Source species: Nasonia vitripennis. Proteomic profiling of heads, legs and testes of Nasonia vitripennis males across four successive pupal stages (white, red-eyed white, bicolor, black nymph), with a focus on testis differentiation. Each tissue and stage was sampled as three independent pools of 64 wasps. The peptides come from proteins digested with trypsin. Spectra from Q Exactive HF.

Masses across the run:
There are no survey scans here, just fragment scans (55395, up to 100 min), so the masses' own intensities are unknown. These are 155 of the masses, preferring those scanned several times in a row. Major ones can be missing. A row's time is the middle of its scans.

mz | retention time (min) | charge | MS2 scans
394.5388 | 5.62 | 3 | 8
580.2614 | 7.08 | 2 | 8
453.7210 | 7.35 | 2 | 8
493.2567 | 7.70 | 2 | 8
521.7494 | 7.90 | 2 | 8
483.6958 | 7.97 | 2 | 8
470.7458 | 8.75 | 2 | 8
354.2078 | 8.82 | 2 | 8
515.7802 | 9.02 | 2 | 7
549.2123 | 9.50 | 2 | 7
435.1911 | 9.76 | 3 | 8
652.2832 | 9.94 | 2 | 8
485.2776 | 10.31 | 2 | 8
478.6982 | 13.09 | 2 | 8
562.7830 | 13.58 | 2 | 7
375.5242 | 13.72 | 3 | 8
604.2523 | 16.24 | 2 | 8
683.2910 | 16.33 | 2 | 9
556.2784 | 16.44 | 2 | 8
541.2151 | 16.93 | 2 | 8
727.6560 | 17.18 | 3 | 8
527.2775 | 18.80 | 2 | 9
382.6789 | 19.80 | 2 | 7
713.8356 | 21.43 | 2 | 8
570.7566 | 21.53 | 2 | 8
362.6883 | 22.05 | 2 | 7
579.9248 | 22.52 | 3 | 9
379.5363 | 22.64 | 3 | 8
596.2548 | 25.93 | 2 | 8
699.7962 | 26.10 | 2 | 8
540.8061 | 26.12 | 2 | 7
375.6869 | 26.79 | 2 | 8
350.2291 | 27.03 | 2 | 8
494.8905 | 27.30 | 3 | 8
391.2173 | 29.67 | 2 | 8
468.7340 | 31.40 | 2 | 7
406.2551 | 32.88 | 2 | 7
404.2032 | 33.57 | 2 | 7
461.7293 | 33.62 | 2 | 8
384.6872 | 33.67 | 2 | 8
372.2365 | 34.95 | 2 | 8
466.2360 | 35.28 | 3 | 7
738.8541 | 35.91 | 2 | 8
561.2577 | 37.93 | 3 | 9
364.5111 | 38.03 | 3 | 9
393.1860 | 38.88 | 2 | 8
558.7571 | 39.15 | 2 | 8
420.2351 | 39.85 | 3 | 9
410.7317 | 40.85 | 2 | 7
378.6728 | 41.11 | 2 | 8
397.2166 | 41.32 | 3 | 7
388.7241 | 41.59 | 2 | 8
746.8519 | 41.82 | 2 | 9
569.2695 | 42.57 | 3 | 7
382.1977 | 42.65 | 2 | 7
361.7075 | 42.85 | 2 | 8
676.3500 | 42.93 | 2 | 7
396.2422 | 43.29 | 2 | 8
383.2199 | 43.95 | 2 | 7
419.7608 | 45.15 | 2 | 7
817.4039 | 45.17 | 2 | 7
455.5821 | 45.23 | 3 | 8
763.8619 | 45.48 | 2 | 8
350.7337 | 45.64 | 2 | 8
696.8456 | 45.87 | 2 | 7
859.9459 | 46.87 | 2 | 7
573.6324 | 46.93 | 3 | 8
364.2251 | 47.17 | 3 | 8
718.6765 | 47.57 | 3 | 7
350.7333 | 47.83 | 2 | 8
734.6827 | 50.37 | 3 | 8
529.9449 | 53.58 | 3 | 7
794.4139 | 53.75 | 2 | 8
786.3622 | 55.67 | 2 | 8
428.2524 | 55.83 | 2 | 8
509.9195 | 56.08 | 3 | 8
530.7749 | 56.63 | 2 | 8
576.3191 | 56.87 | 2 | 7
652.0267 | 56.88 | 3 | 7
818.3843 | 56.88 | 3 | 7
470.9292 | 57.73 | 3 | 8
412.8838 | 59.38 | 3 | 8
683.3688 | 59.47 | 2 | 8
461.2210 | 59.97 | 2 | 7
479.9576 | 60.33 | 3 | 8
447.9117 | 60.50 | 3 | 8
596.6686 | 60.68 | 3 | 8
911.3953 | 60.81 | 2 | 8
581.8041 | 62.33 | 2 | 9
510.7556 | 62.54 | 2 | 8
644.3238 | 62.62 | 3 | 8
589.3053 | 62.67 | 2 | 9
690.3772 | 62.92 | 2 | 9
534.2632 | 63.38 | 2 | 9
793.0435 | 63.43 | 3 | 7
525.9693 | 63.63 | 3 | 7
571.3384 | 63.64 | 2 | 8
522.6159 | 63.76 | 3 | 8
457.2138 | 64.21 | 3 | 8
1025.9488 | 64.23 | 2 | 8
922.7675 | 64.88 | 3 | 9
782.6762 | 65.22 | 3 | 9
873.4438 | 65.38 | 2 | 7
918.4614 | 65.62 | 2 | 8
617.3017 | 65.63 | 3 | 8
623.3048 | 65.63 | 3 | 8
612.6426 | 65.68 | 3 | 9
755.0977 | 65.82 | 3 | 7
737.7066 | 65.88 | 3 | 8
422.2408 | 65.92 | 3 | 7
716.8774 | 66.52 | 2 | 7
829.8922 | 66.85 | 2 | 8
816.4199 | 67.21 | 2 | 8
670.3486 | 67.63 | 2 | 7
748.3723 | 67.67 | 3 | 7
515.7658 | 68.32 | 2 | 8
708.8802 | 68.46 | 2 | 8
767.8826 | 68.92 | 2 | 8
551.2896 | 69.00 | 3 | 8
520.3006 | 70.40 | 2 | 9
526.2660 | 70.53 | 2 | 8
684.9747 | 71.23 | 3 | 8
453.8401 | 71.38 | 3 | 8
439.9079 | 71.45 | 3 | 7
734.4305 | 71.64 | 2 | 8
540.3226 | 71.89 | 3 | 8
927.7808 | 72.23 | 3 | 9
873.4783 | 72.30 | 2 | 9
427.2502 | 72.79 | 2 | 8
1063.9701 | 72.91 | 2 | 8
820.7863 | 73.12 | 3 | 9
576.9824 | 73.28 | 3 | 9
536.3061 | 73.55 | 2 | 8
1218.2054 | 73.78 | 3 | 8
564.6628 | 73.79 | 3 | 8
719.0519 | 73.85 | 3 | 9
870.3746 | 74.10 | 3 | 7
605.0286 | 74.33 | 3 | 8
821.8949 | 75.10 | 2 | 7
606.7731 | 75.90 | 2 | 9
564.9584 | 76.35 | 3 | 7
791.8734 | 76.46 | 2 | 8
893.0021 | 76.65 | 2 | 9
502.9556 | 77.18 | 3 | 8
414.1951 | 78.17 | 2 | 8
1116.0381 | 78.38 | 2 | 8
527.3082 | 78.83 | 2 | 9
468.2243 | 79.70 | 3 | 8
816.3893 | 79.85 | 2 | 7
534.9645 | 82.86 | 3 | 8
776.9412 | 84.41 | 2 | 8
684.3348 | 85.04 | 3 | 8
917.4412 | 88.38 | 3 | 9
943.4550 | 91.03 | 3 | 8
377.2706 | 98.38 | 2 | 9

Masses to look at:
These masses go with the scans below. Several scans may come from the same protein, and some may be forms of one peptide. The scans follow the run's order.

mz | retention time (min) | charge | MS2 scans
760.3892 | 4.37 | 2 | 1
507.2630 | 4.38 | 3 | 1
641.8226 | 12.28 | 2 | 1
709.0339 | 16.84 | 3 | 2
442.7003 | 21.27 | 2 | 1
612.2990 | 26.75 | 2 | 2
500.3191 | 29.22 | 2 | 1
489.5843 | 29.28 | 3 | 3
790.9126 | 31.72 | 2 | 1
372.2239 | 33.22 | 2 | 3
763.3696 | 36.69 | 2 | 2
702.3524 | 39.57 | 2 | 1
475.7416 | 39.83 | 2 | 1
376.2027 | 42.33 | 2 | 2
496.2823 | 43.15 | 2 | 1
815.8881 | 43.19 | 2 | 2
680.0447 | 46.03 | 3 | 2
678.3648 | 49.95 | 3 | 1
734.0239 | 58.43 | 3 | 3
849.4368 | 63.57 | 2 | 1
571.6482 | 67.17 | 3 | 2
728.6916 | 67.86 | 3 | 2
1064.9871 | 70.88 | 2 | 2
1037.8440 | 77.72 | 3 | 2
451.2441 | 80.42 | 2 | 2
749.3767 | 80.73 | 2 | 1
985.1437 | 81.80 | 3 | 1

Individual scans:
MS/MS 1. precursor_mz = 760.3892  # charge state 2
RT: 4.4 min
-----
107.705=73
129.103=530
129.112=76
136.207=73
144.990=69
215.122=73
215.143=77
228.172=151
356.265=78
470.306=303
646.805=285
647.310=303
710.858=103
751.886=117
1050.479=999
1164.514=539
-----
Fragment ions: {"129.11": "immonium R", "228.17": "b2", "356.27": "b3", "470.31": "b4", "646.81": "y12^2", "647.31": "y12^2 iso1", "710.86": "y13^2", "751.89": "precursor-17^2", "1050.48": "y10", "1164.51": "y11"}
Possible peptides:
1. VKKNPSSEESTASR, high, 90%
Source protein: H15 domain-containing protein (100118976, A0A7M7G7S5)

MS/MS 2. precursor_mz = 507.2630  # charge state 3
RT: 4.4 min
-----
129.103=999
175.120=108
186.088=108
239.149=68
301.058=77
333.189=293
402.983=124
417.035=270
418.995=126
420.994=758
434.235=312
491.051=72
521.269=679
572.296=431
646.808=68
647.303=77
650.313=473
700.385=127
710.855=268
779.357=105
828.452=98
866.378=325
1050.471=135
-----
Same neutral mass as scan 1, in a different charge state and at about the same time. Shared peaks include that scan's y10, y12^2 and y13^2.
Fragment ions: {"175.12": "y1", "333.19": "y3", "434.24": "y4", "521.27": "y5", "646.81": "y12^2", "650.31": "y6", "710.86": "y13^2", "779.36": "y7", "866.38": "y8", "1050.47": "y10"}
Possible peptides:
1. VKKNPSSEESTASR, very high, 99%
Source protein: H15 domain-containing protein (100118976, A0A7M7G7S5)

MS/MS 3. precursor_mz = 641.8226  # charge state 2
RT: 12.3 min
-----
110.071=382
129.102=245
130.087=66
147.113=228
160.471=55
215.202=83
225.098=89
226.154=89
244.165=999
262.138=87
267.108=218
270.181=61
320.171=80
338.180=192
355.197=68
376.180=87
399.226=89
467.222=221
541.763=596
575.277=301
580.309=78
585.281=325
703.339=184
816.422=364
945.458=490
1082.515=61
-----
Fragment ions: {"110.07": "immonium H", "129.10": "y1-18", "130.09": "y1-17", "147.11": "y1", "225.10": "int(SH)", "262.14": "y2", "267.11": "int(HE)", "320.17": "b3-18", "338.18": "b3", "376.18": "y3", "467.22": "b4", "541.76": "y9^2", "575.28": "y5", "580.31": "b5", "585.28": "y10^2", "703.34": "y6", "816.42": "y7", "945.46": "y8", "1082.52": "y9"}
Possible peptides:
1. ISHELQAQNDK, very high, 99%
Source protein: AAA+ ATPase domain-containing protein (100115023, A0A7M7GEU2)

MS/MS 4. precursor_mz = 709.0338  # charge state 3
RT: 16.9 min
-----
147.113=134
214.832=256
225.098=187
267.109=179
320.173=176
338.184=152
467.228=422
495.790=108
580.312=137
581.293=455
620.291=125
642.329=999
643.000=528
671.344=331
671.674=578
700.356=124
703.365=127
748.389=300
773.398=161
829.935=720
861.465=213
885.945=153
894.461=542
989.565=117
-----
Compared with scan 3, this peptide measures about 842.45 Da heavier. Recurring here: scan 3's b3, b4, b5 and y1.
Fragment ions: {"147.11": "y1", "225.10": "int(SH)", "267.11": "int(HE)", "320.17": "b3-18", "338.18": "b3", "467.23": "b4", "580.31": "b5", "620.29": "y5", "642.33": "y16^3", "671.34": "y17^3", "671.67": "y17^3 iso1", "700.36": "y12-18^2", "703.37": "precursor-17^3", "748.39": "y6", "773.40": "y13^2", "829.94": "y14^2", "861.47": "y7", "885.95": "y15-17^2", "894.46": "y15^2", "989.57": "y8"}
Possible peptides:
1. ISHELQAQNDKIKENTEK, high, 90%
Source protein: AAA+ ATPase domain-containing protein (100115023, A0A7M7GEU2)

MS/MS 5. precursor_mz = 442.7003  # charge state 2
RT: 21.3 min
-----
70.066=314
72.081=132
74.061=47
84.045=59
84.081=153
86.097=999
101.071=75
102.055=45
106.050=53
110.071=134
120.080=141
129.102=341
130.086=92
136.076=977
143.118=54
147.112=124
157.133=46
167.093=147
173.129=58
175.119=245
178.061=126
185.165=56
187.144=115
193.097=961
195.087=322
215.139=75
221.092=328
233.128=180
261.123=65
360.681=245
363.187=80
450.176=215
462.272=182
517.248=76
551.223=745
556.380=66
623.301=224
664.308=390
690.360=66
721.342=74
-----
Fragment ions: {"74.06": "immonium T", "86.10": "immonium L/I", "136.08": "immonium Y", "175.12": "y1", "187.14": "int(IT-28)", "193.10": "a2", "215.14": "int(IT)", "221.09": "b2", "450.18": "y3", "551.22": "y4", "664.31": "y5"}
Possible peptides:
1. GYITC(+57.02)DR, very high, 99%
Source protein: H15 domain-containing protein (100118976, A0A7M7G7S5)

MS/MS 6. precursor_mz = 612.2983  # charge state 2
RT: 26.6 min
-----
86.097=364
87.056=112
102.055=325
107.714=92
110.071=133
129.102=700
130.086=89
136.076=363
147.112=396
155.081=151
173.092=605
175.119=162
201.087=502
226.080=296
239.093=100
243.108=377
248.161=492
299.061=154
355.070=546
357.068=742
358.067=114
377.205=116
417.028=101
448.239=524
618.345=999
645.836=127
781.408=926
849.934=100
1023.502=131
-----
Fragment ions: {"86.10": "immonium L/I", "87.06": "immonium N", "102.06": "immonium E", "129.10": "y1-18", "130.09": "y1-17", "136.08": "immonium Y", "147.11": "y1", "173.09": "a2", "201.09": "b2", "243.11": "int(NQ)", "248.16": "y2", "377.21": "y3", "448.24": "y4", "618.35": "y6", "781.41": "y7", "1023.50": "y9"}
Possible peptides:
1. AENQYGIAETK, very high, 99%
Source protein: Ig-like domain-containing protein (100118902, A0A7M7G251)

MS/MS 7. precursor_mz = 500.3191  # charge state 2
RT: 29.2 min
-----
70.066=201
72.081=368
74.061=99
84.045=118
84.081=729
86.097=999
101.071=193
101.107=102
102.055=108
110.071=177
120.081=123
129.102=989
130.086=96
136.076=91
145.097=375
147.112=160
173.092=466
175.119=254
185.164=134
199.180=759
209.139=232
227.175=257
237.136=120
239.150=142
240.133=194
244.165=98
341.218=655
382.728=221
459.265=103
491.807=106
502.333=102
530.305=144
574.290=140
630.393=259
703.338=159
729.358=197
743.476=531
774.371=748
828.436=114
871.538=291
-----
Fragment ions: {"74.06": "immonium T", "84.05": "immonium Q-17", "84.08": "immonium K-17", "86.10": "immonium L/I", "101.07": "immonium Q", "101.11": "a1", "175.12": "y1", "239.15": "b2-18", "240.13": "b2-17", "491.81": "precursor-17^2", "502.33": "y4", "630.39": "y5", "743.48": "y6", "871.54": "y7"}
Possible peptides:
1. KQIQLTIR, very high, 99%
Source protein: H15 domain-containing protein (100118976, A0A7M7G7S5)

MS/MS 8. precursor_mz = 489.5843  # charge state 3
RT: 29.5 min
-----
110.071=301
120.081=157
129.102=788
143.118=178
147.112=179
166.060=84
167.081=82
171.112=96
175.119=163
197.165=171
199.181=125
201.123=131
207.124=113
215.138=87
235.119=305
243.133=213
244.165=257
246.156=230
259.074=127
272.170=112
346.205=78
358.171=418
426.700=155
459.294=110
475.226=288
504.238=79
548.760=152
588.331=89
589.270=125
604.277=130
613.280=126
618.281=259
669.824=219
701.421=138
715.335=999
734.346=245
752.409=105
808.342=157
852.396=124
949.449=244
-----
Fragment ions: {"110.07": "immonium H", "120.08": "immonium F", "175.12": "y1", "207.12": "int(PH-28)", "215.14": "int(IE-28)", "235.12": "int(PH)", "243.13": "int(IE)", "246.16": "y2", "358.17": "y6^2", "426.70": "y7^2", "475.23": "y8^2", "504.24": "y4", "548.76": "y9^2", "604.28": "y10-18^2", "613.28": "y10^2", "618.28": "y5", "669.82": "y11^2", "715.34": "y6", "752.41": "b6", "852.40": "y7", "949.45": "y8"}
Possible peptides:
1. KIEFPHPNEEAR, very high, 99%
Source protein: AAA+ ATPase domain-containing protein (100115023, A0A7M7GEU2)

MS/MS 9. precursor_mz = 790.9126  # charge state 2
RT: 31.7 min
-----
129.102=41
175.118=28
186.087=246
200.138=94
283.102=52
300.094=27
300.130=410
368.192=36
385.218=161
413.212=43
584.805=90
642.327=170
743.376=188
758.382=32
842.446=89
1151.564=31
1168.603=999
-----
Fragment ions: {"175.12": "y1", "186.09": "b2", "283.10": "b3-17", "300.13": "b3", "385.22": "a4", "413.21": "b4", "584.81": "y11^2", "642.33": "y6", "743.38": "y7", "842.45": "y8", "1168.60": "y11"}
Possible peptides:
1. GQNIPTQVTPQGNAR, very high, 99%
Source protein: Calponin-homology (CH) domain-containing protein (A0A7M7QX94)

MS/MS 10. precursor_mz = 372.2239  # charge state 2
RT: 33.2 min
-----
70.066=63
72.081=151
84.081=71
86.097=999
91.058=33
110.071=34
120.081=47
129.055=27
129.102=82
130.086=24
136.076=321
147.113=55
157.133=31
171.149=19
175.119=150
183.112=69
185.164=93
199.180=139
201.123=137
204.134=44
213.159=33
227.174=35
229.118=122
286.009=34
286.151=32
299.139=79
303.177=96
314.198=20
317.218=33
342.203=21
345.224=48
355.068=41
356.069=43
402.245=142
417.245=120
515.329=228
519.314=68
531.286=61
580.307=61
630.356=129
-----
Fragment ions: no ion series assigned
Possible peptides: none found

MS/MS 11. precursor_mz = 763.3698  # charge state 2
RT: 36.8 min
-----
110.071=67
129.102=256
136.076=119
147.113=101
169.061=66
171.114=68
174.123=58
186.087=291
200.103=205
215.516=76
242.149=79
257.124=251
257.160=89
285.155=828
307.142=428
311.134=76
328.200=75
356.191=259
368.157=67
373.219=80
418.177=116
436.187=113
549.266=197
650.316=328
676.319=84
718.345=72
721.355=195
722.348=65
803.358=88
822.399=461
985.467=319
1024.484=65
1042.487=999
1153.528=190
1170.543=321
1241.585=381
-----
Fragment ions: {"129.10": "a2", "136.08": "immonium Y", "147.11": "y1", "186.09": "int(GQ)", "200.10": "int(QA)", "257.12": "int(GQA)", "257.16": "a3", "285.16": "b3", "307.14": "y2", "328.20": "a4", "356.19": "b4", "418.18": "y3-18", "436.19": "y3", "549.27": "y4", "650.32": "y5", "676.32": "y12-18^2", "721.36": "y6", "822.40": "y7", "985.47": "y8", "1024.48": "y9-18", "1042.49": "y9", "1153.53": "y10-17", "1170.54": "y10", "1241.59": "y11"}
Possible peptides:
1. VGQAQGYTATLEC(+57.02)K, very high, 99%
Source protein: Ig-like domain-containing protein (100118902, A0A7M7G251)

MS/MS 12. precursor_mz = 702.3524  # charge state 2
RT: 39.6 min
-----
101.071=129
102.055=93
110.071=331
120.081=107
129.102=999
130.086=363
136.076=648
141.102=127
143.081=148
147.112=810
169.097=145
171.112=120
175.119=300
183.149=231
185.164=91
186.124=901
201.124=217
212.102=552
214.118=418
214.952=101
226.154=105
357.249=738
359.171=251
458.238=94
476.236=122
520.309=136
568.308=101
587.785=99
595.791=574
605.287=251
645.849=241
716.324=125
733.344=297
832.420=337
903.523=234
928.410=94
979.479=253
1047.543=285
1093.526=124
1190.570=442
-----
Fragment ions: {"101.07": "immonium Q", "102.06": "immonium E", "120.08": "immonium F", "129.10": "y1-18", "130.09": "y1-17", "147.11": "y1", "186.12": "a2", "201.12": "y2-17", "212.10": "int(PN)", "214.12": "b2", "359.17": "int(PNF)", "458.24": "int(VPNF)", "595.79": "y11^2", "605.29": "y6", "716.32": "y7-17", "733.34": "y7", "832.42": "y8", "979.48": "y9", "1093.53": "y10", "1190.57": "y11"}
Possible peptides:
1. NVPNFVQSEGNAK, very high, 99%
Source protein: Calponin-homology (CH) domain-containing protein (A0A7M7QX94)
Probably mixed in: ISDGKGNVLYPIK, charge 2, m/z 702.40; its peaks: y3 357.25, y4 520.31, y8 903.52, b10 1047.54

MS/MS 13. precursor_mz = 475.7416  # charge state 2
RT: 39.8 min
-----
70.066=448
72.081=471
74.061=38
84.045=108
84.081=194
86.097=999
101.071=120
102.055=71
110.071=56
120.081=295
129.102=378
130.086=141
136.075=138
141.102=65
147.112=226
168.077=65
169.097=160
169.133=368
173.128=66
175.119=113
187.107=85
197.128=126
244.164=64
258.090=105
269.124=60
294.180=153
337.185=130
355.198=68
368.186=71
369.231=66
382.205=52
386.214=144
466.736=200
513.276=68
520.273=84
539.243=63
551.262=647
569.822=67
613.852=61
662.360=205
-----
Fragment ions: {"70.07": "immonium P", "74.06": "immonium T", "84.05": "immonium Q-17", "84.08": "immonium K-17", "86.10": "immonium L/I", "101.07": "a1", "120.08": "immonium F", "129.10": "y1-18", "130.09": "y1-17", "147.11": "y1", "168.08": "b2-18", "258.09": "int(PC(+57.02))", "269.12": "b3-18", "294.18": "y2", "382.21": "b4-18", "466.74": "precursor-18^2", "551.26": "y4"}
Possible peptides:
1. QGTLPC(+57.02)FK, high, 90%
Source protein: UDP-N-acetylglucosamine diphosphorylase (100118725, A0A7M7G7M0)

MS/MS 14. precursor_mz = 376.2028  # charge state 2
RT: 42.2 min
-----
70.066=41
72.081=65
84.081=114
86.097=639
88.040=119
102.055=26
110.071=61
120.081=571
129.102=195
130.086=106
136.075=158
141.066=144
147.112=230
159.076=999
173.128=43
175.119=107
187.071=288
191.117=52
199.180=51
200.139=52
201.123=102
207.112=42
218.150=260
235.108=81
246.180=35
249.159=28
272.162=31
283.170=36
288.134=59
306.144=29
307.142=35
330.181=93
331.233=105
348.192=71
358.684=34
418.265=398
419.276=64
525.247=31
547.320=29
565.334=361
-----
Fragment ions: {"84.08": "immonium K-17", "86.10": "immonium L/I", "88.04": "a1", "120.08": "immonium F", "129.10": "y1-18", "130.09": "y1-17", "147.11": "y1", "159.08": "a2", "187.07": "b2", "200.14": "y2-18", "201.12": "y2-17", "207.11": "int(FS-28)", "218.15": "y2", "235.11": "int(FS)", "272.16": "int(SLA)", "283.17": "y5^2", "306.14": "a3", "330.18": "int(FSL-18)", "331.23": "y3", "348.19": "int(FSL)", "418.27": "y4", "547.32": "y5-18", "565.33": "y5"}
Possible peptides:
1. DAFSLAK, very high, 99%
Source protein: AAA+ ATPase domain-containing protein (100115023, A0A7M7GEU2)

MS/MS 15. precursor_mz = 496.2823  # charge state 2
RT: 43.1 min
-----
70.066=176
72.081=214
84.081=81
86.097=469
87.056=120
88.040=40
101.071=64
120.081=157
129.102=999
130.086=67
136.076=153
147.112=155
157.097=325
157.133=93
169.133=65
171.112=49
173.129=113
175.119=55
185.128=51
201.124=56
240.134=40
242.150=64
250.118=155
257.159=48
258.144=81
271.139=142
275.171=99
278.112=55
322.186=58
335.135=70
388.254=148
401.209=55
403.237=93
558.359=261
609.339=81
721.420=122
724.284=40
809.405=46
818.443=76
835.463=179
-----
Fragment ions: {"72.08": "immonium V", "84.08": "immonium K-17", "86.10": "immonium L/I", "87.06": "immonium N", "101.07": "immonium Q", "129.10": "a2", "130.09": "y1-17", "136.08": "immonium Y", "147.11": "y1", "157.10": "b2", "171.11": "int(GI)", "242.15": "int(LQ)", "250.12": "int(NY-28)", "257.16": "y2-18", "258.14": "y2-17", "271.14": "b3", "275.17": "y2", "278.11": "int(NY)", "335.14": "int(NYG)", "388.25": "y3", "558.36": "y5", "721.42": "y6", "818.44": "y7-17", "835.46": "y7"}
Possible peptides:
1. GVNYGILQK, very high, 99%
Source protein: H15 domain-containing protein (100118976, A0A7M7G7S5)

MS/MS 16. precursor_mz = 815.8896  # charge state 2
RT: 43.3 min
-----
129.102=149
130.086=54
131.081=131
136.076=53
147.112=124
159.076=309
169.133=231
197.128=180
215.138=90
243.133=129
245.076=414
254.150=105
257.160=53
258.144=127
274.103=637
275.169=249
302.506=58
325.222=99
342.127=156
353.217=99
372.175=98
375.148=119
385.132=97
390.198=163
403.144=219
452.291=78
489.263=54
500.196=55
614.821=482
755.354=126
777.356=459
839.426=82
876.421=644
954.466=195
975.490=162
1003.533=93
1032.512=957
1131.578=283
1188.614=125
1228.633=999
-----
Fragment ions: {"129.10": "y1-18", "130.09": "y1-17", "131.08": "a2", "147.11": "y1", "159.08": "b2", "169.13": "int(PV-28)", "197.13": "int(PV)", "245.08": "int(DE)", "254.15": "int(PVG)", "257.16": "y2-18", "258.14": "y2-17", "274.10": "b3", "275.17": "y2", "342.13": "int(DEP)", "353.22": "int(PVGV)", "375.15": "a4", "385.13": "b4-18", "390.20": "y3", "403.14": "b4", "489.26": "y4", "500.20": "b5", "614.82": "y11^2", "755.35": "b8", "777.36": "y6", "876.42": "y7", "975.49": "y8", "1032.51": "y9", "1131.58": "y10", "1228.63": "y11"}
Possible peptides:
1. SADEPVGVVC(+57.02)QVDQK, very high, 99%
Source protein: UDP-N-acetylglucosamine diphosphorylase (100118725, A0A7M7G7M0)

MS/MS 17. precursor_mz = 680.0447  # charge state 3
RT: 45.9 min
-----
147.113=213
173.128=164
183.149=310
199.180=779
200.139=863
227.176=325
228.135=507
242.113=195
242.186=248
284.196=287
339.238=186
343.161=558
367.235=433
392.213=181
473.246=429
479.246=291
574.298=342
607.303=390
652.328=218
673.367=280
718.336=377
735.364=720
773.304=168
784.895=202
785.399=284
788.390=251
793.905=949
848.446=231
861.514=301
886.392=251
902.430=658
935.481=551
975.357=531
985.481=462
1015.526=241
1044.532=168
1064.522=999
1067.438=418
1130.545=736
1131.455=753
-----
Fragment ions: {"147.11": "y1", "200.14": "y2-18", "242.19": "b2", "339.24": "b3", "392.21": "y4", "479.25": "y5", "607.30": "y6", "652.33": "int(PPNTIE)", "718.34": "y7-17", "735.36": "y7", "784.90": "y15-18^2", "785.40": "y15-17^2", "793.91": "y15^2", "848.45": "y8", "861.51": "b8", "935.48": "y9", "1064.52": "y10"}
Possible peptides:
1. IKPIPPNTIESIQQSSSAK, very high, 99%
Source protein: UDP-N-acetylglucosamine diphosphorylase (100118725, A0A7M7G7M0)

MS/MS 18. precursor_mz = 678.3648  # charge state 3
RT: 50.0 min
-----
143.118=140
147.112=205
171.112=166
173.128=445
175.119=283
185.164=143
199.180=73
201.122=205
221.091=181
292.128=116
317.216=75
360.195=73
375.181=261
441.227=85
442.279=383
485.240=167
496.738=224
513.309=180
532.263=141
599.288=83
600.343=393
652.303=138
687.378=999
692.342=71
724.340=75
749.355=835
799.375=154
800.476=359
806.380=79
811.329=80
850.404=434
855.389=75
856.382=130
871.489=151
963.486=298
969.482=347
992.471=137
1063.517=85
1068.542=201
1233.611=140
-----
Fragment ions: {"143.12": "a2", "171.11": "b2", "175.12": "y1", "442.28": "y4", "513.31": "y5", "600.34": "y6", "687.38": "y7", "800.48": "y8", "871.49": "y9", "1233.61": "b13"}
Possible peptides:
1. VAPDAHVTVSGQALSSAPLGR, high, 90%
Source protein: Calponin-homology (CH) domain-containing protein (A0A7M7QX94)

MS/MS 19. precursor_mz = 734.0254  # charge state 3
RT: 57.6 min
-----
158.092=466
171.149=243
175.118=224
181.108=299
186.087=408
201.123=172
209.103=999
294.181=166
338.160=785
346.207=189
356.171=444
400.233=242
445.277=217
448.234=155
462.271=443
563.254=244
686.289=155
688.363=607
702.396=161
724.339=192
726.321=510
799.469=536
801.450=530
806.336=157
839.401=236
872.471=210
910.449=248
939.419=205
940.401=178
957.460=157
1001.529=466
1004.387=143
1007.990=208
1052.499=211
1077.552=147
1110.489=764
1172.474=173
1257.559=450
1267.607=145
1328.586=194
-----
Fragment ions: {"158.09": "a2", "186.09": "b2", "201.12": "y2-17", "346.21": "y3", "445.28": "y4", "688.36": "y6", "801.45": "y7", "872.47": "y8", "939.42": "b9", "957.46": "y17^2", "1001.53": "y9", "1007.99": "y18^2", "1052.50": "b10", "1328.59": "b12"}
Possible peptides:
1. NATAVTHEDLM(+15.99)EAINEVQAK, very high, 99%
Source protein: AAA+ ATPase domain-containing protein (100115023, A0A7M7GEU2)
Probably mixed in: HAFPC(+57.02)FDEPAFK, charge 2, m/z 733.33; its peaks: b2 209.10, y2 294.18, b3 356.17, y4 462.27, b8 1004.39, y9 1110.49, y10 1257.56

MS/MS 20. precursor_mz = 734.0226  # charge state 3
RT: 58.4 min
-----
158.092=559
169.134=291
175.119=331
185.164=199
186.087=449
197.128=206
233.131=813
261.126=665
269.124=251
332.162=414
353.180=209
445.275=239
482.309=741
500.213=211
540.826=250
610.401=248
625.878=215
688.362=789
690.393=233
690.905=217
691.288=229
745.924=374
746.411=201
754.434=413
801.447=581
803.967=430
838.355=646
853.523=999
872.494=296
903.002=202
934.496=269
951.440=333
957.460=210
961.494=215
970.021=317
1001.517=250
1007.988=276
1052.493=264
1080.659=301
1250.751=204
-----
The same precursor as scan 19. Shared peaks include that scan's b2, b10, y4, y6, y7, y9, y17^2 and y18^2.
Fragment ions: {"158.09": "a2", "186.09": "b2", "269.12": "b3-18", "445.28": "y4", "688.36": "y6", "801.45": "y7", "872.49": "y8", "957.46": "y17^2", "1001.52": "y9", "1007.99": "y18^2", "1052.49": "b10"}
Possible peptides:
1. NATAVTHEDLM(+15.99)EAINEVQAK, high, 90%
Source protein: AAA+ ATPase domain-containing protein (100115023, A0A7M7GEU2)
Probably mixed in: M(+15.99)LANM(+15.99)VQEGINIGSVKPLPR, charge 3, m/z 733.73; its peaks: y1 175.12, b2 261.13, b3 332.16, y4 482.31, y5 610.40, y8 853.52, y12 1250.75

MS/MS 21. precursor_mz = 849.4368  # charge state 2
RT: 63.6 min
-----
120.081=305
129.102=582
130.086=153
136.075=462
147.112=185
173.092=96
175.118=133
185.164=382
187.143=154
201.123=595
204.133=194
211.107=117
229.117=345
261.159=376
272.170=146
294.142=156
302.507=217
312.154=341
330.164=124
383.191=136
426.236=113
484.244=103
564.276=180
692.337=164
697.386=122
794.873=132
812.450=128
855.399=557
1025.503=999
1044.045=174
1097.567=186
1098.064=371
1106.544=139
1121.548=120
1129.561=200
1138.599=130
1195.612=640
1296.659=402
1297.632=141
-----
Fragment ions: {"129.10": "y1-18", "130.09": "y1-17", "136.08": "immonium Y", "147.11": "y1", "173.09": "int(TA)", "201.12": "a2", "204.13": "y2", "211.11": "b2-18", "229.12": "b2", "312.15": "b3-18", "330.16": "b3", "383.19": "b4-18", "564.28": "y5", "692.34": "y6", "855.40": "y7", "1025.50": "y9", "1138.60": "y10", "1195.61": "y11", "1296.66": "y12"}
Possible peptides:
1. EVTATGLGLYQSC(+57.02)IGK picked at isotope +1, very high, 99%
Source protein: Calponin-homology (CH) domain-containing protein (A0A7M7QX94)

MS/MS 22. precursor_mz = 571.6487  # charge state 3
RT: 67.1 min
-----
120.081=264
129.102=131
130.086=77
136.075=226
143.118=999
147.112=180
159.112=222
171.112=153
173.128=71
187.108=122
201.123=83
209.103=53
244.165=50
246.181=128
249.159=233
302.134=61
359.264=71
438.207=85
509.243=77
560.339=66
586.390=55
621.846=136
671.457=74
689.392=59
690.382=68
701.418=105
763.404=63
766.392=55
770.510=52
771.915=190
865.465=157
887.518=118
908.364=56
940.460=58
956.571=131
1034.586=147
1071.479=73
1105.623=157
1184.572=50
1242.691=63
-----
Fragment ions: {"120.08": "immonium F", "129.10": "y1-18", "130.09": "y1-17", "143.12": "a2", "147.11": "y1", "159.11": "int(SV-28)", "171.11": "b2", "187.11": "int(SV)", "209.10": "int(HA)", "246.18": "y2", "302.13": "int(SVD)", "359.26": "y3", "438.21": "int(NSVH)", "586.39": "y5", "621.85": "y11^2", "701.42": "y6", "763.40": "y14-17^2", "771.92": "y14^2", "887.52": "y8", "1034.59": "y9", "1105.62": "y10", "1242.69": "y11"}
Possible peptides:
1. GINSVHAFSVDNILVK, very high, 99%
Source protein: UDP-N-acetylglucosamine diphosphorylase (100118725, A0A7M7G7M0)

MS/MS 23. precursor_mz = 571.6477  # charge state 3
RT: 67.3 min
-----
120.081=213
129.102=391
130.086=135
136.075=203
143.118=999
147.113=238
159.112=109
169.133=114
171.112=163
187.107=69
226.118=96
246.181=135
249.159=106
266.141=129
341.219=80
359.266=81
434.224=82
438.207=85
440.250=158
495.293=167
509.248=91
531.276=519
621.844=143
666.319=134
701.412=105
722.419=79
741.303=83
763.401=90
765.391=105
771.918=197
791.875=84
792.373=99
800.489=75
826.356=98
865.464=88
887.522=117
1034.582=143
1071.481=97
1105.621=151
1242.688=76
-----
The same precursor as scan 22 and at about the same time. The peaks in common include scan 22's y3, y6, y8, y9, y10, y11, y11^2 and y14^2.
Fragment ions: {"120.08": "immonium F", "129.10": "y1-18", "130.09": "y1-17", "143.12": "a2", "147.11": "y1", "159.11": "int(SV-28)", "171.11": "b2", "187.11": "int(SV)", "246.18": "y2", "341.22": "int(NIL)", "359.27": "y3", "438.21": "int(NSVH)", "621.84": "y11^2", "701.41": "y6", "763.40": "y14-17^2", "771.92": "y14^2", "800.49": "y7", "887.52": "y8", "1034.58": "y9", "1105.62": "y10", "1242.69": "y11"}
Possible peptides:
1. GINSVHAFSVDNILVK, very high, 99%
Source protein: UDP-N-acetylglucosamine diphosphorylase (100118725, A0A7M7G7M0)

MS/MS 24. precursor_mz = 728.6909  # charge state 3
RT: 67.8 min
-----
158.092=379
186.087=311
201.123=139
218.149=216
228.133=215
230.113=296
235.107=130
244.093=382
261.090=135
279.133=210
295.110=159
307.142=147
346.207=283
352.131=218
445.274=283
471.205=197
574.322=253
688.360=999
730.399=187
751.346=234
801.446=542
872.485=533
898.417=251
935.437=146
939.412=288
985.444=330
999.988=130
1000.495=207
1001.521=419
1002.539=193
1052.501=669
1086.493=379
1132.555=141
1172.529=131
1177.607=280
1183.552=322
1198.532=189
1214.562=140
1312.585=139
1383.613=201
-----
Compared with scan 20, this peptide measures about 16.00 Da lighter. The peaks in common include that scan's b2, b10, y4, y6, y7, y8 and y9. Shifted by that mass, divided by the ion's charge: scan 20's y18^2 to 999.99.
Fragment ions: {"158.09": "a2", "186.09": "b2", "201.12": "y2-17", "218.15": "y2", "228.13": "int(IN)", "261.09": "int(ME)", "346.21": "y3", "445.27": "y4", "574.32": "y5", "688.36": "y6", "801.45": "y7", "872.49": "y8", "939.41": "b9", "999.99": "y18^2", "1000.50": "y18^2 iso1", "1001.52": "y9", "1052.50": "b10", "1132.56": "y10", "1183.55": "b11", "1312.59": "b12", "1383.61": "b13"}
Possible peptides:
1. NATAVTHEDLMEAINEVQAK, very high, 99%
Source protein: AAA+ ATPase domain-containing protein (100115023, A0A7M7GEU2)
Probably mixed in: DQQTSFAEMLC(+57.02)K, charge 2, m/z 729.32; its peaks: b2 244.09, y2 307.14, y6 751.35, y7 898.42, y8 985.44, y9 1086.49

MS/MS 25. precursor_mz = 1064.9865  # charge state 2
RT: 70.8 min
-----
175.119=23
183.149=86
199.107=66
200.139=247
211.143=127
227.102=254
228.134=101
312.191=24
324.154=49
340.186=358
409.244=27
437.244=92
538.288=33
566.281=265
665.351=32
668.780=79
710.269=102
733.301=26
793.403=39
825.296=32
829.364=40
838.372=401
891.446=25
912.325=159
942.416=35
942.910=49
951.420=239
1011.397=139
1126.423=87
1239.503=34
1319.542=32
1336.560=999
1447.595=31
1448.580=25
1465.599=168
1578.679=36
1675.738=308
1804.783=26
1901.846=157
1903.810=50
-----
Fragment ions: {"175.12": "y1", "183.15": "int(IP-28)", "199.11": "int(PE-28)", "200.14": "a2", "211.14": "int(IP)", "227.10": "int(PE)", "228.13": "b2", "324.15": "int(PEP)", "340.19": "int(IPE)", "566.28": "int(PEPLE)", "665.35": "int(PLEPLD)", "668.78": "y11^2", "710.27": "y5", "733.30": "y12^2", "793.40": "b7", "825.30": "y6", "829.36": "y14-18^2", "838.37": "y14^2", "912.33": "y7", "942.42": "y16-18^2", "942.91": "y16-17^2", "951.42": "y16^2", "1011.40": "y8", "1126.42": "y9", "1239.50": "y10", "1319.54": "y11-17", "1336.56": "y11", "1447.60": "y12-18", "1448.58": "y12-17", "1465.60": "y12", "1578.68": "y13", "1675.74": "y14", "1804.78": "y15", "1901.85": "y16"}
Possible peptides:
1. NIPEPLEPLDVSDC(+57.02)NTC(+57.02)R, very high, 99%
Source protein: H15 domain-containing protein (100118976, A0A7M7G7S5)

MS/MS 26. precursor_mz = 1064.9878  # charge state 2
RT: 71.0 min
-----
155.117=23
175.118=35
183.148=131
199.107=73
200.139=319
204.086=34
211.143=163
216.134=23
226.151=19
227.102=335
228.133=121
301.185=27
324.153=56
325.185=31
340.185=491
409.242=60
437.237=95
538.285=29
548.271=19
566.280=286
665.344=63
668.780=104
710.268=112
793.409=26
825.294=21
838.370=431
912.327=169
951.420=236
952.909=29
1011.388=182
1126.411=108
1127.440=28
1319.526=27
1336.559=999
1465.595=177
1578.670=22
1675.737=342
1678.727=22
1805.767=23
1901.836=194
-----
The same precursor as scan 25 and at about the same time. Shared peaks include that scan's y11, y11^2, y12, y13, y14, y14^2, y16 and y16^2.
Fragment ions: {"175.12": "y1", "183.15": "int(IP-28)", "199.11": "int(PE-28)", "200.14": "a2", "211.14": "int(IP)", "227.10": "int(PE)", "228.13": "b2", "324.15": "int(PEP)", "325.19": "b3", "340.19": "int(IPE)", "437.24": "int(IPEP)", "566.28": "int(PEPLE)", "665.34": "int(PLEPLD)", "668.78": "y11^2", "710.27": "y5", "793.41": "b7", "825.29": "y6", "838.37": "y14^2", "912.33": "y7", "951.42": "y16^2", "1011.39": "y8", "1126.41": "y9", "1319.53": "y11-17", "1336.56": "y11", "1465.60": "y12", "1578.67": "y13", "1675.74": "y14", "1901.84": "y16"}
Possible peptides:
1. NIPEPLEPLDVSDC(+57.02)NTC(+57.02)R, very high, 99%
Source protein: H15 domain-containing protein (100118976, A0A7M7G7S5)

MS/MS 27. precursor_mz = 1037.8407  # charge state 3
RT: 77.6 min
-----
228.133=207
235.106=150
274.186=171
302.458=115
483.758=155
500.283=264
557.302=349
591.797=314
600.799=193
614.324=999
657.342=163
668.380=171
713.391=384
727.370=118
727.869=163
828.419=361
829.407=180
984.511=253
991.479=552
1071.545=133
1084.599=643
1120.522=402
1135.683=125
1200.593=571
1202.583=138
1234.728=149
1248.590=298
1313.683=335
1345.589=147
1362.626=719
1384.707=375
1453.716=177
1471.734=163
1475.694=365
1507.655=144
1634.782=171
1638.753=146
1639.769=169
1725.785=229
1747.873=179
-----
Fragment ions: {"228.13": "int(LN)", "274.19": "y2", "483.76": "b10-18^2", "500.28": "y4", "557.30": "y5", "591.80": "b12-18^2", "600.80": "b12^2", "614.32": "y6", "657.34": "b13^2", "668.38": "b6", "713.39": "y7", "727.37": "b15-18^2", "727.87": "b15-17^2", "828.42": "y8", "984.51": "b10", "991.48": "y9", "1071.55": "b11", "1120.52": "y10", "1200.59": "b12", "1248.59": "y11", "1313.68": "b13", "1345.59": "y12-17", "1362.63": "y12", "1384.71": "b14", "1453.72": "b15-18", "1471.73": "b15", "1475.69": "y13", "1634.78": "b16", "1638.75": "y14", "1639.77": "y14 iso1", "1725.79": "y15", "1747.87": "b17"}
Possible peptides:
1. RLQAAQGSTASEIASYLNQEYDVGGPEVR picked at isotope +2, very high, 99%
Source protein: H15 domain-containing protein (100118976, A0A7M7G7S5)

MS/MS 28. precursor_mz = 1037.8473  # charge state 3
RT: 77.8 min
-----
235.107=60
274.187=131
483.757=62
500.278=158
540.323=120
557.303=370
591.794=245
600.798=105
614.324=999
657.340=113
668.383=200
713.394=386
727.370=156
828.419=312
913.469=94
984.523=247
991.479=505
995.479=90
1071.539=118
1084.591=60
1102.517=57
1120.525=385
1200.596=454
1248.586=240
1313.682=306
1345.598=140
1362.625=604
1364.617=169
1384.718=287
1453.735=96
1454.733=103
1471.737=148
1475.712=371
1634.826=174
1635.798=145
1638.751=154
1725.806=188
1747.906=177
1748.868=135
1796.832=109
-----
Fragment ions: {"274.19": "y2", "483.76": "b10-18^2", "500.28": "y4", "540.32": "b5", "557.30": "y5", "591.79": "b12-18^2", "600.80": "b12^2", "614.32": "y6", "657.34": "b13^2", "668.38": "b6", "713.39": "y7", "727.37": "b15-18^2", "828.42": "y8", "913.47": "b9", "984.52": "b10", "991.48": "y9", "1071.54": "b11", "1102.52": "y10-18", "1120.53": "y10", "1200.60": "b12", "1248.59": "y11", "1313.68": "b13", "1345.60": "y12-17", "1362.63": "y12", "1384.72": "b14", "1453.74": "b15-18", "1454.73": "b15-17", "1471.74": "b15", "1475.71": "y13", "1634.83": "b16", "1638.75": "y14", "1725.81": "y15", "1747.91": "b17", "1796.83": "y16"}
Possible peptides:
1. RLQAAQGSTASEIASYLNQEYDVGGPEVR picked at isotope +2, very high, 99%
Source protein: H15 domain-containing protein (100118976, A0A7M7G7S5)

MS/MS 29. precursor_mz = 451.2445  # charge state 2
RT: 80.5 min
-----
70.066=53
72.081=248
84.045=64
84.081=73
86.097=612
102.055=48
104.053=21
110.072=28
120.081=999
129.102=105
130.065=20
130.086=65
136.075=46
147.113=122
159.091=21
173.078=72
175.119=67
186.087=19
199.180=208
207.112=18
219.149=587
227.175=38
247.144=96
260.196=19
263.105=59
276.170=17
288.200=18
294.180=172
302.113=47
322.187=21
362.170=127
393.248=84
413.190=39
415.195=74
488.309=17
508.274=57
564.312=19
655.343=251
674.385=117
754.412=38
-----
Fragment ions: {"72.08": "immonium V", "84.08": "immonium K-17", "120.08": "immonium F", "129.10": "y1-18", "130.09": "y1-17", "147.11": "y1", "219.15": "a2", "247.14": "b2", "276.17": "y2-18", "294.18": "y2", "362.17": "int(VFD)", "393.25": "y3", "508.27": "y4", "655.34": "y5", "754.41": "y6"}
Possible peptides:
1. FVFDVFK, high, 95%
Source protein: UDP-N-acetylglucosamine diphosphorylase (100118725, A0A7M7G7M0)

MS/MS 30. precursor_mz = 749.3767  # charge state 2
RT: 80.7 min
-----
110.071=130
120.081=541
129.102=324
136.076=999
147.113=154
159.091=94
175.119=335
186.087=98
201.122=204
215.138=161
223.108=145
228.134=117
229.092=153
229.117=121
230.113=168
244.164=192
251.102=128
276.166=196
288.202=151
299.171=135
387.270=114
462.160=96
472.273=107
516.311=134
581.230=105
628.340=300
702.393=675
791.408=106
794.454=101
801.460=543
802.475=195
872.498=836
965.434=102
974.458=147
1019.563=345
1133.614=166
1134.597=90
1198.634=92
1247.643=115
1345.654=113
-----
Fragment ions: {"120.08": "immonium F", "136.08": "immonium Y", "159.09": "immonium W", "175.12": "y1", "201.12": "int(EV-28)", "223.11": "a2", "229.09": "int(NN)", "229.12": "int(EV)", "251.10": "b2", "288.20": "y2", "387.27": "y3", "462.16": "b4-17", "516.31": "y4", "702.39": "y5", "801.46": "y6", "872.50": "y7", "1019.56": "y8", "1133.61": "y9", "1247.64": "y10"}
Possible peptides:
1. YSNNFAVWEVIR, very high, 99%
Source protein: UDP-N-acetylglucosamine diphosphorylase (100118725, A0A7M7G7M0)

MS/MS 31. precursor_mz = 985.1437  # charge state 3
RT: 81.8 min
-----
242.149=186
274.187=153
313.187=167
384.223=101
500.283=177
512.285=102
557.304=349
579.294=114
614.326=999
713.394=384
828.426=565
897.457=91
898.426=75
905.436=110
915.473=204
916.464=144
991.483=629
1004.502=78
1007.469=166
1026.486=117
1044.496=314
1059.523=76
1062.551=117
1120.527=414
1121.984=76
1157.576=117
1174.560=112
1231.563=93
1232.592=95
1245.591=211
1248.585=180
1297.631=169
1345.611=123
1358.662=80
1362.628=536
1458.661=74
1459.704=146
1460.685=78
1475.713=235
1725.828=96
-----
Fragment ions: {"242.15": "b2", "274.19": "y2", "313.19": "b3", "384.22": "b4", "500.28": "y4", "512.29": "b5", "557.30": "y5", "614.33": "y6", "713.39": "y7", "828.43": "b9", "898.43": "b10-17", "991.48": "y9", "1026.49": "b11-18", "1044.50": "b11", "1120.53": "y10", "1157.58": "b12", "1231.56": "y11-17", "1248.59": "y11", "1297.63": "b14-18", "1345.61": "y12-17", "1362.63": "y12", "1475.71": "y13"}
Possible peptides:
1. LQAAQGSTASEIASYLNQEYDVGGPEVR, very high, 99%
Source protein: H15 domain-containing protein (100118976, A0A7M7G7S5)

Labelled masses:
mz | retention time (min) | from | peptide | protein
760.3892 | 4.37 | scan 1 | VKKNPSSEESTASR | H15 domain-containing protein (A0A7M7G7S5)
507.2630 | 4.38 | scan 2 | VKKNPSSEESTASR | H15 domain-containing protein (A0A7M7G7S5)
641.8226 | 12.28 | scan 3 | ISHELQAQNDK | AAA+ ATPase domain-containing protein (A0A7M7GEU2)
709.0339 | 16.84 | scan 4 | ISHELQAQNDKIKENTEK | AAA+ ATPase domain-containing protein (A0A7M7GEU2)
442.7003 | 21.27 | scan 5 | GYITC(+57.02)DR | H15 domain-containing protein (A0A7M7G7S5)
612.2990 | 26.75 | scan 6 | AENQYGIAETK | Ig-like domain-containing protein (A0A7M7G251)
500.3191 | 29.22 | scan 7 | KQIQLTIR | H15 domain-containing protein (A0A7M7G7S5)
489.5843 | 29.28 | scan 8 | KIEFPHPNEEAR | AAA+ ATPase domain-containing protein (A0A7M7GEU2)
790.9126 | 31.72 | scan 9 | GQNIPTQVTPQGNAR | Calponin-homology (CH) domain-containing protein (A0A7M7QX94)
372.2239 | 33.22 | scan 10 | unknown | -
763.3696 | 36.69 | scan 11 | VGQAQGYTATLEC(+57.02)K | Ig-like domain-containing protein (A0A7M7G251)
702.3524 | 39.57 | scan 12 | NVPNFVQSEGNAK | Calponin-homology (CH) domain-containing protein (A0A7M7QX94)
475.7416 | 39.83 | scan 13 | QGTLPC(+57.02)FK | UDP-N-acetylglucosamine diphosphorylase (A0A7M7G7M0)
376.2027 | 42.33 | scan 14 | DAFSLAK | AAA+ ATPase domain-containing protein (A0A7M7GEU2)
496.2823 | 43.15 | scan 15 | GVNYGILQK | H15 domain-containing protein (A0A7M7G7S5)
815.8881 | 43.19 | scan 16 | SADEPVGVVC(+57.02)QVDQK | UDP-N-acetylglucosamine diphosphorylase (A0A7M7G7M0)
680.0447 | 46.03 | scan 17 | IKPIPPNTIESIQQSSSAK | UDP-N-acetylglucosamine diphosphorylase (A0A7M7G7M0)
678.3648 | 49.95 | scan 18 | VAPDAHVTVSGQALSSAPLGR | Calponin-homology (CH) domain-containing protein (A0A7M7QX94)
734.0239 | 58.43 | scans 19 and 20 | NATAVTHEDLM(+15.99)EAINEVQAK | AAA+ ATPase domain-containing protein (A0A7M7GEU2)
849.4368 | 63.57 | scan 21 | EVTATGLGLYQSC(+57.02)IGK picked at isotope +1 | Calponin-homology (CH) domain-containing protein (A0A7M7QX94)
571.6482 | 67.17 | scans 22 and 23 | GINSVHAFSVDNILVK | UDP-N-acetylglucosamine diphosphorylase (A0A7M7G7M0)
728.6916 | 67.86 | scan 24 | NATAVTHEDLMEAINEVQAK | AAA+ ATPase domain-containing protein (A0A7M7GEU2)
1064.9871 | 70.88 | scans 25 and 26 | NIPEPLEPLDVSDC(+57.02)NTC(+57.02)R | H15 domain-containing protein (A0A7M7G7S5)
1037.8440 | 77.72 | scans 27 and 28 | RLQAAQGSTASEIASYLNQEYDVGGPEVR picked at isotope +2 | H15 domain-containing protein (A0A7M7G7S5)
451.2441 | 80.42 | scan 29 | FVFDVFK | UDP-N-acetylglucosamine diphosphorylase (A0A7M7G7M0)
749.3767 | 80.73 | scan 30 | YSNNFAVWEVIR | UDP-N-acetylglucosamine diphosphorylase (A0A7M7G7M0)
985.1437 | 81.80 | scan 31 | LQAAQGSTASEIASYLNQEYDVGGPEVR | H15 domain-containing protein (A0A7M7G7S5)

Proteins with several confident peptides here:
- Scans 1, 2, 5, 7, 15, 25, 26, 27, 28 and 31: 7 peptides of H15 domain-containing protein (100118976, A0A7M7G7S5). These scans cover residues 17-53, 55-63, 67-91 and 155-168 of its 190 residues.
- Scans 3, 4, 8, 14, 19, 20 and 24: 5 peptides of AAA+ ATPase domain-containing protein (100115023, A0A7M7GEU2). These scans cover residues 50-67, 259-265, 340-351 and 400-419 of its 428 residues.
- Scans 6 and 11: 2 peptides of Ig-like domain-containing protein (100118902, A0A7M7G251). These scans cover residues 240-253 and 304-314 of its 330 residues.
- Scans 9, 12, 18 and 21: 4 peptides of Calponin-homology (CH) domain-containing protein (A0A7M7QX94). These scans cover residues 1434-1448, 1481-1501, 1791-1803 and 2197-2212 of its 2882 residues.
- Scans 13, 16, 17, 22, 23, 29 and 30: 6 peptides of UDP-N-acetylglucosamine diphosphorylase (100118725, A0A7M7G7M0). These scans cover residues 67-85, 195-202, 242-257, 283-297 and 380-398 of its 475 residues.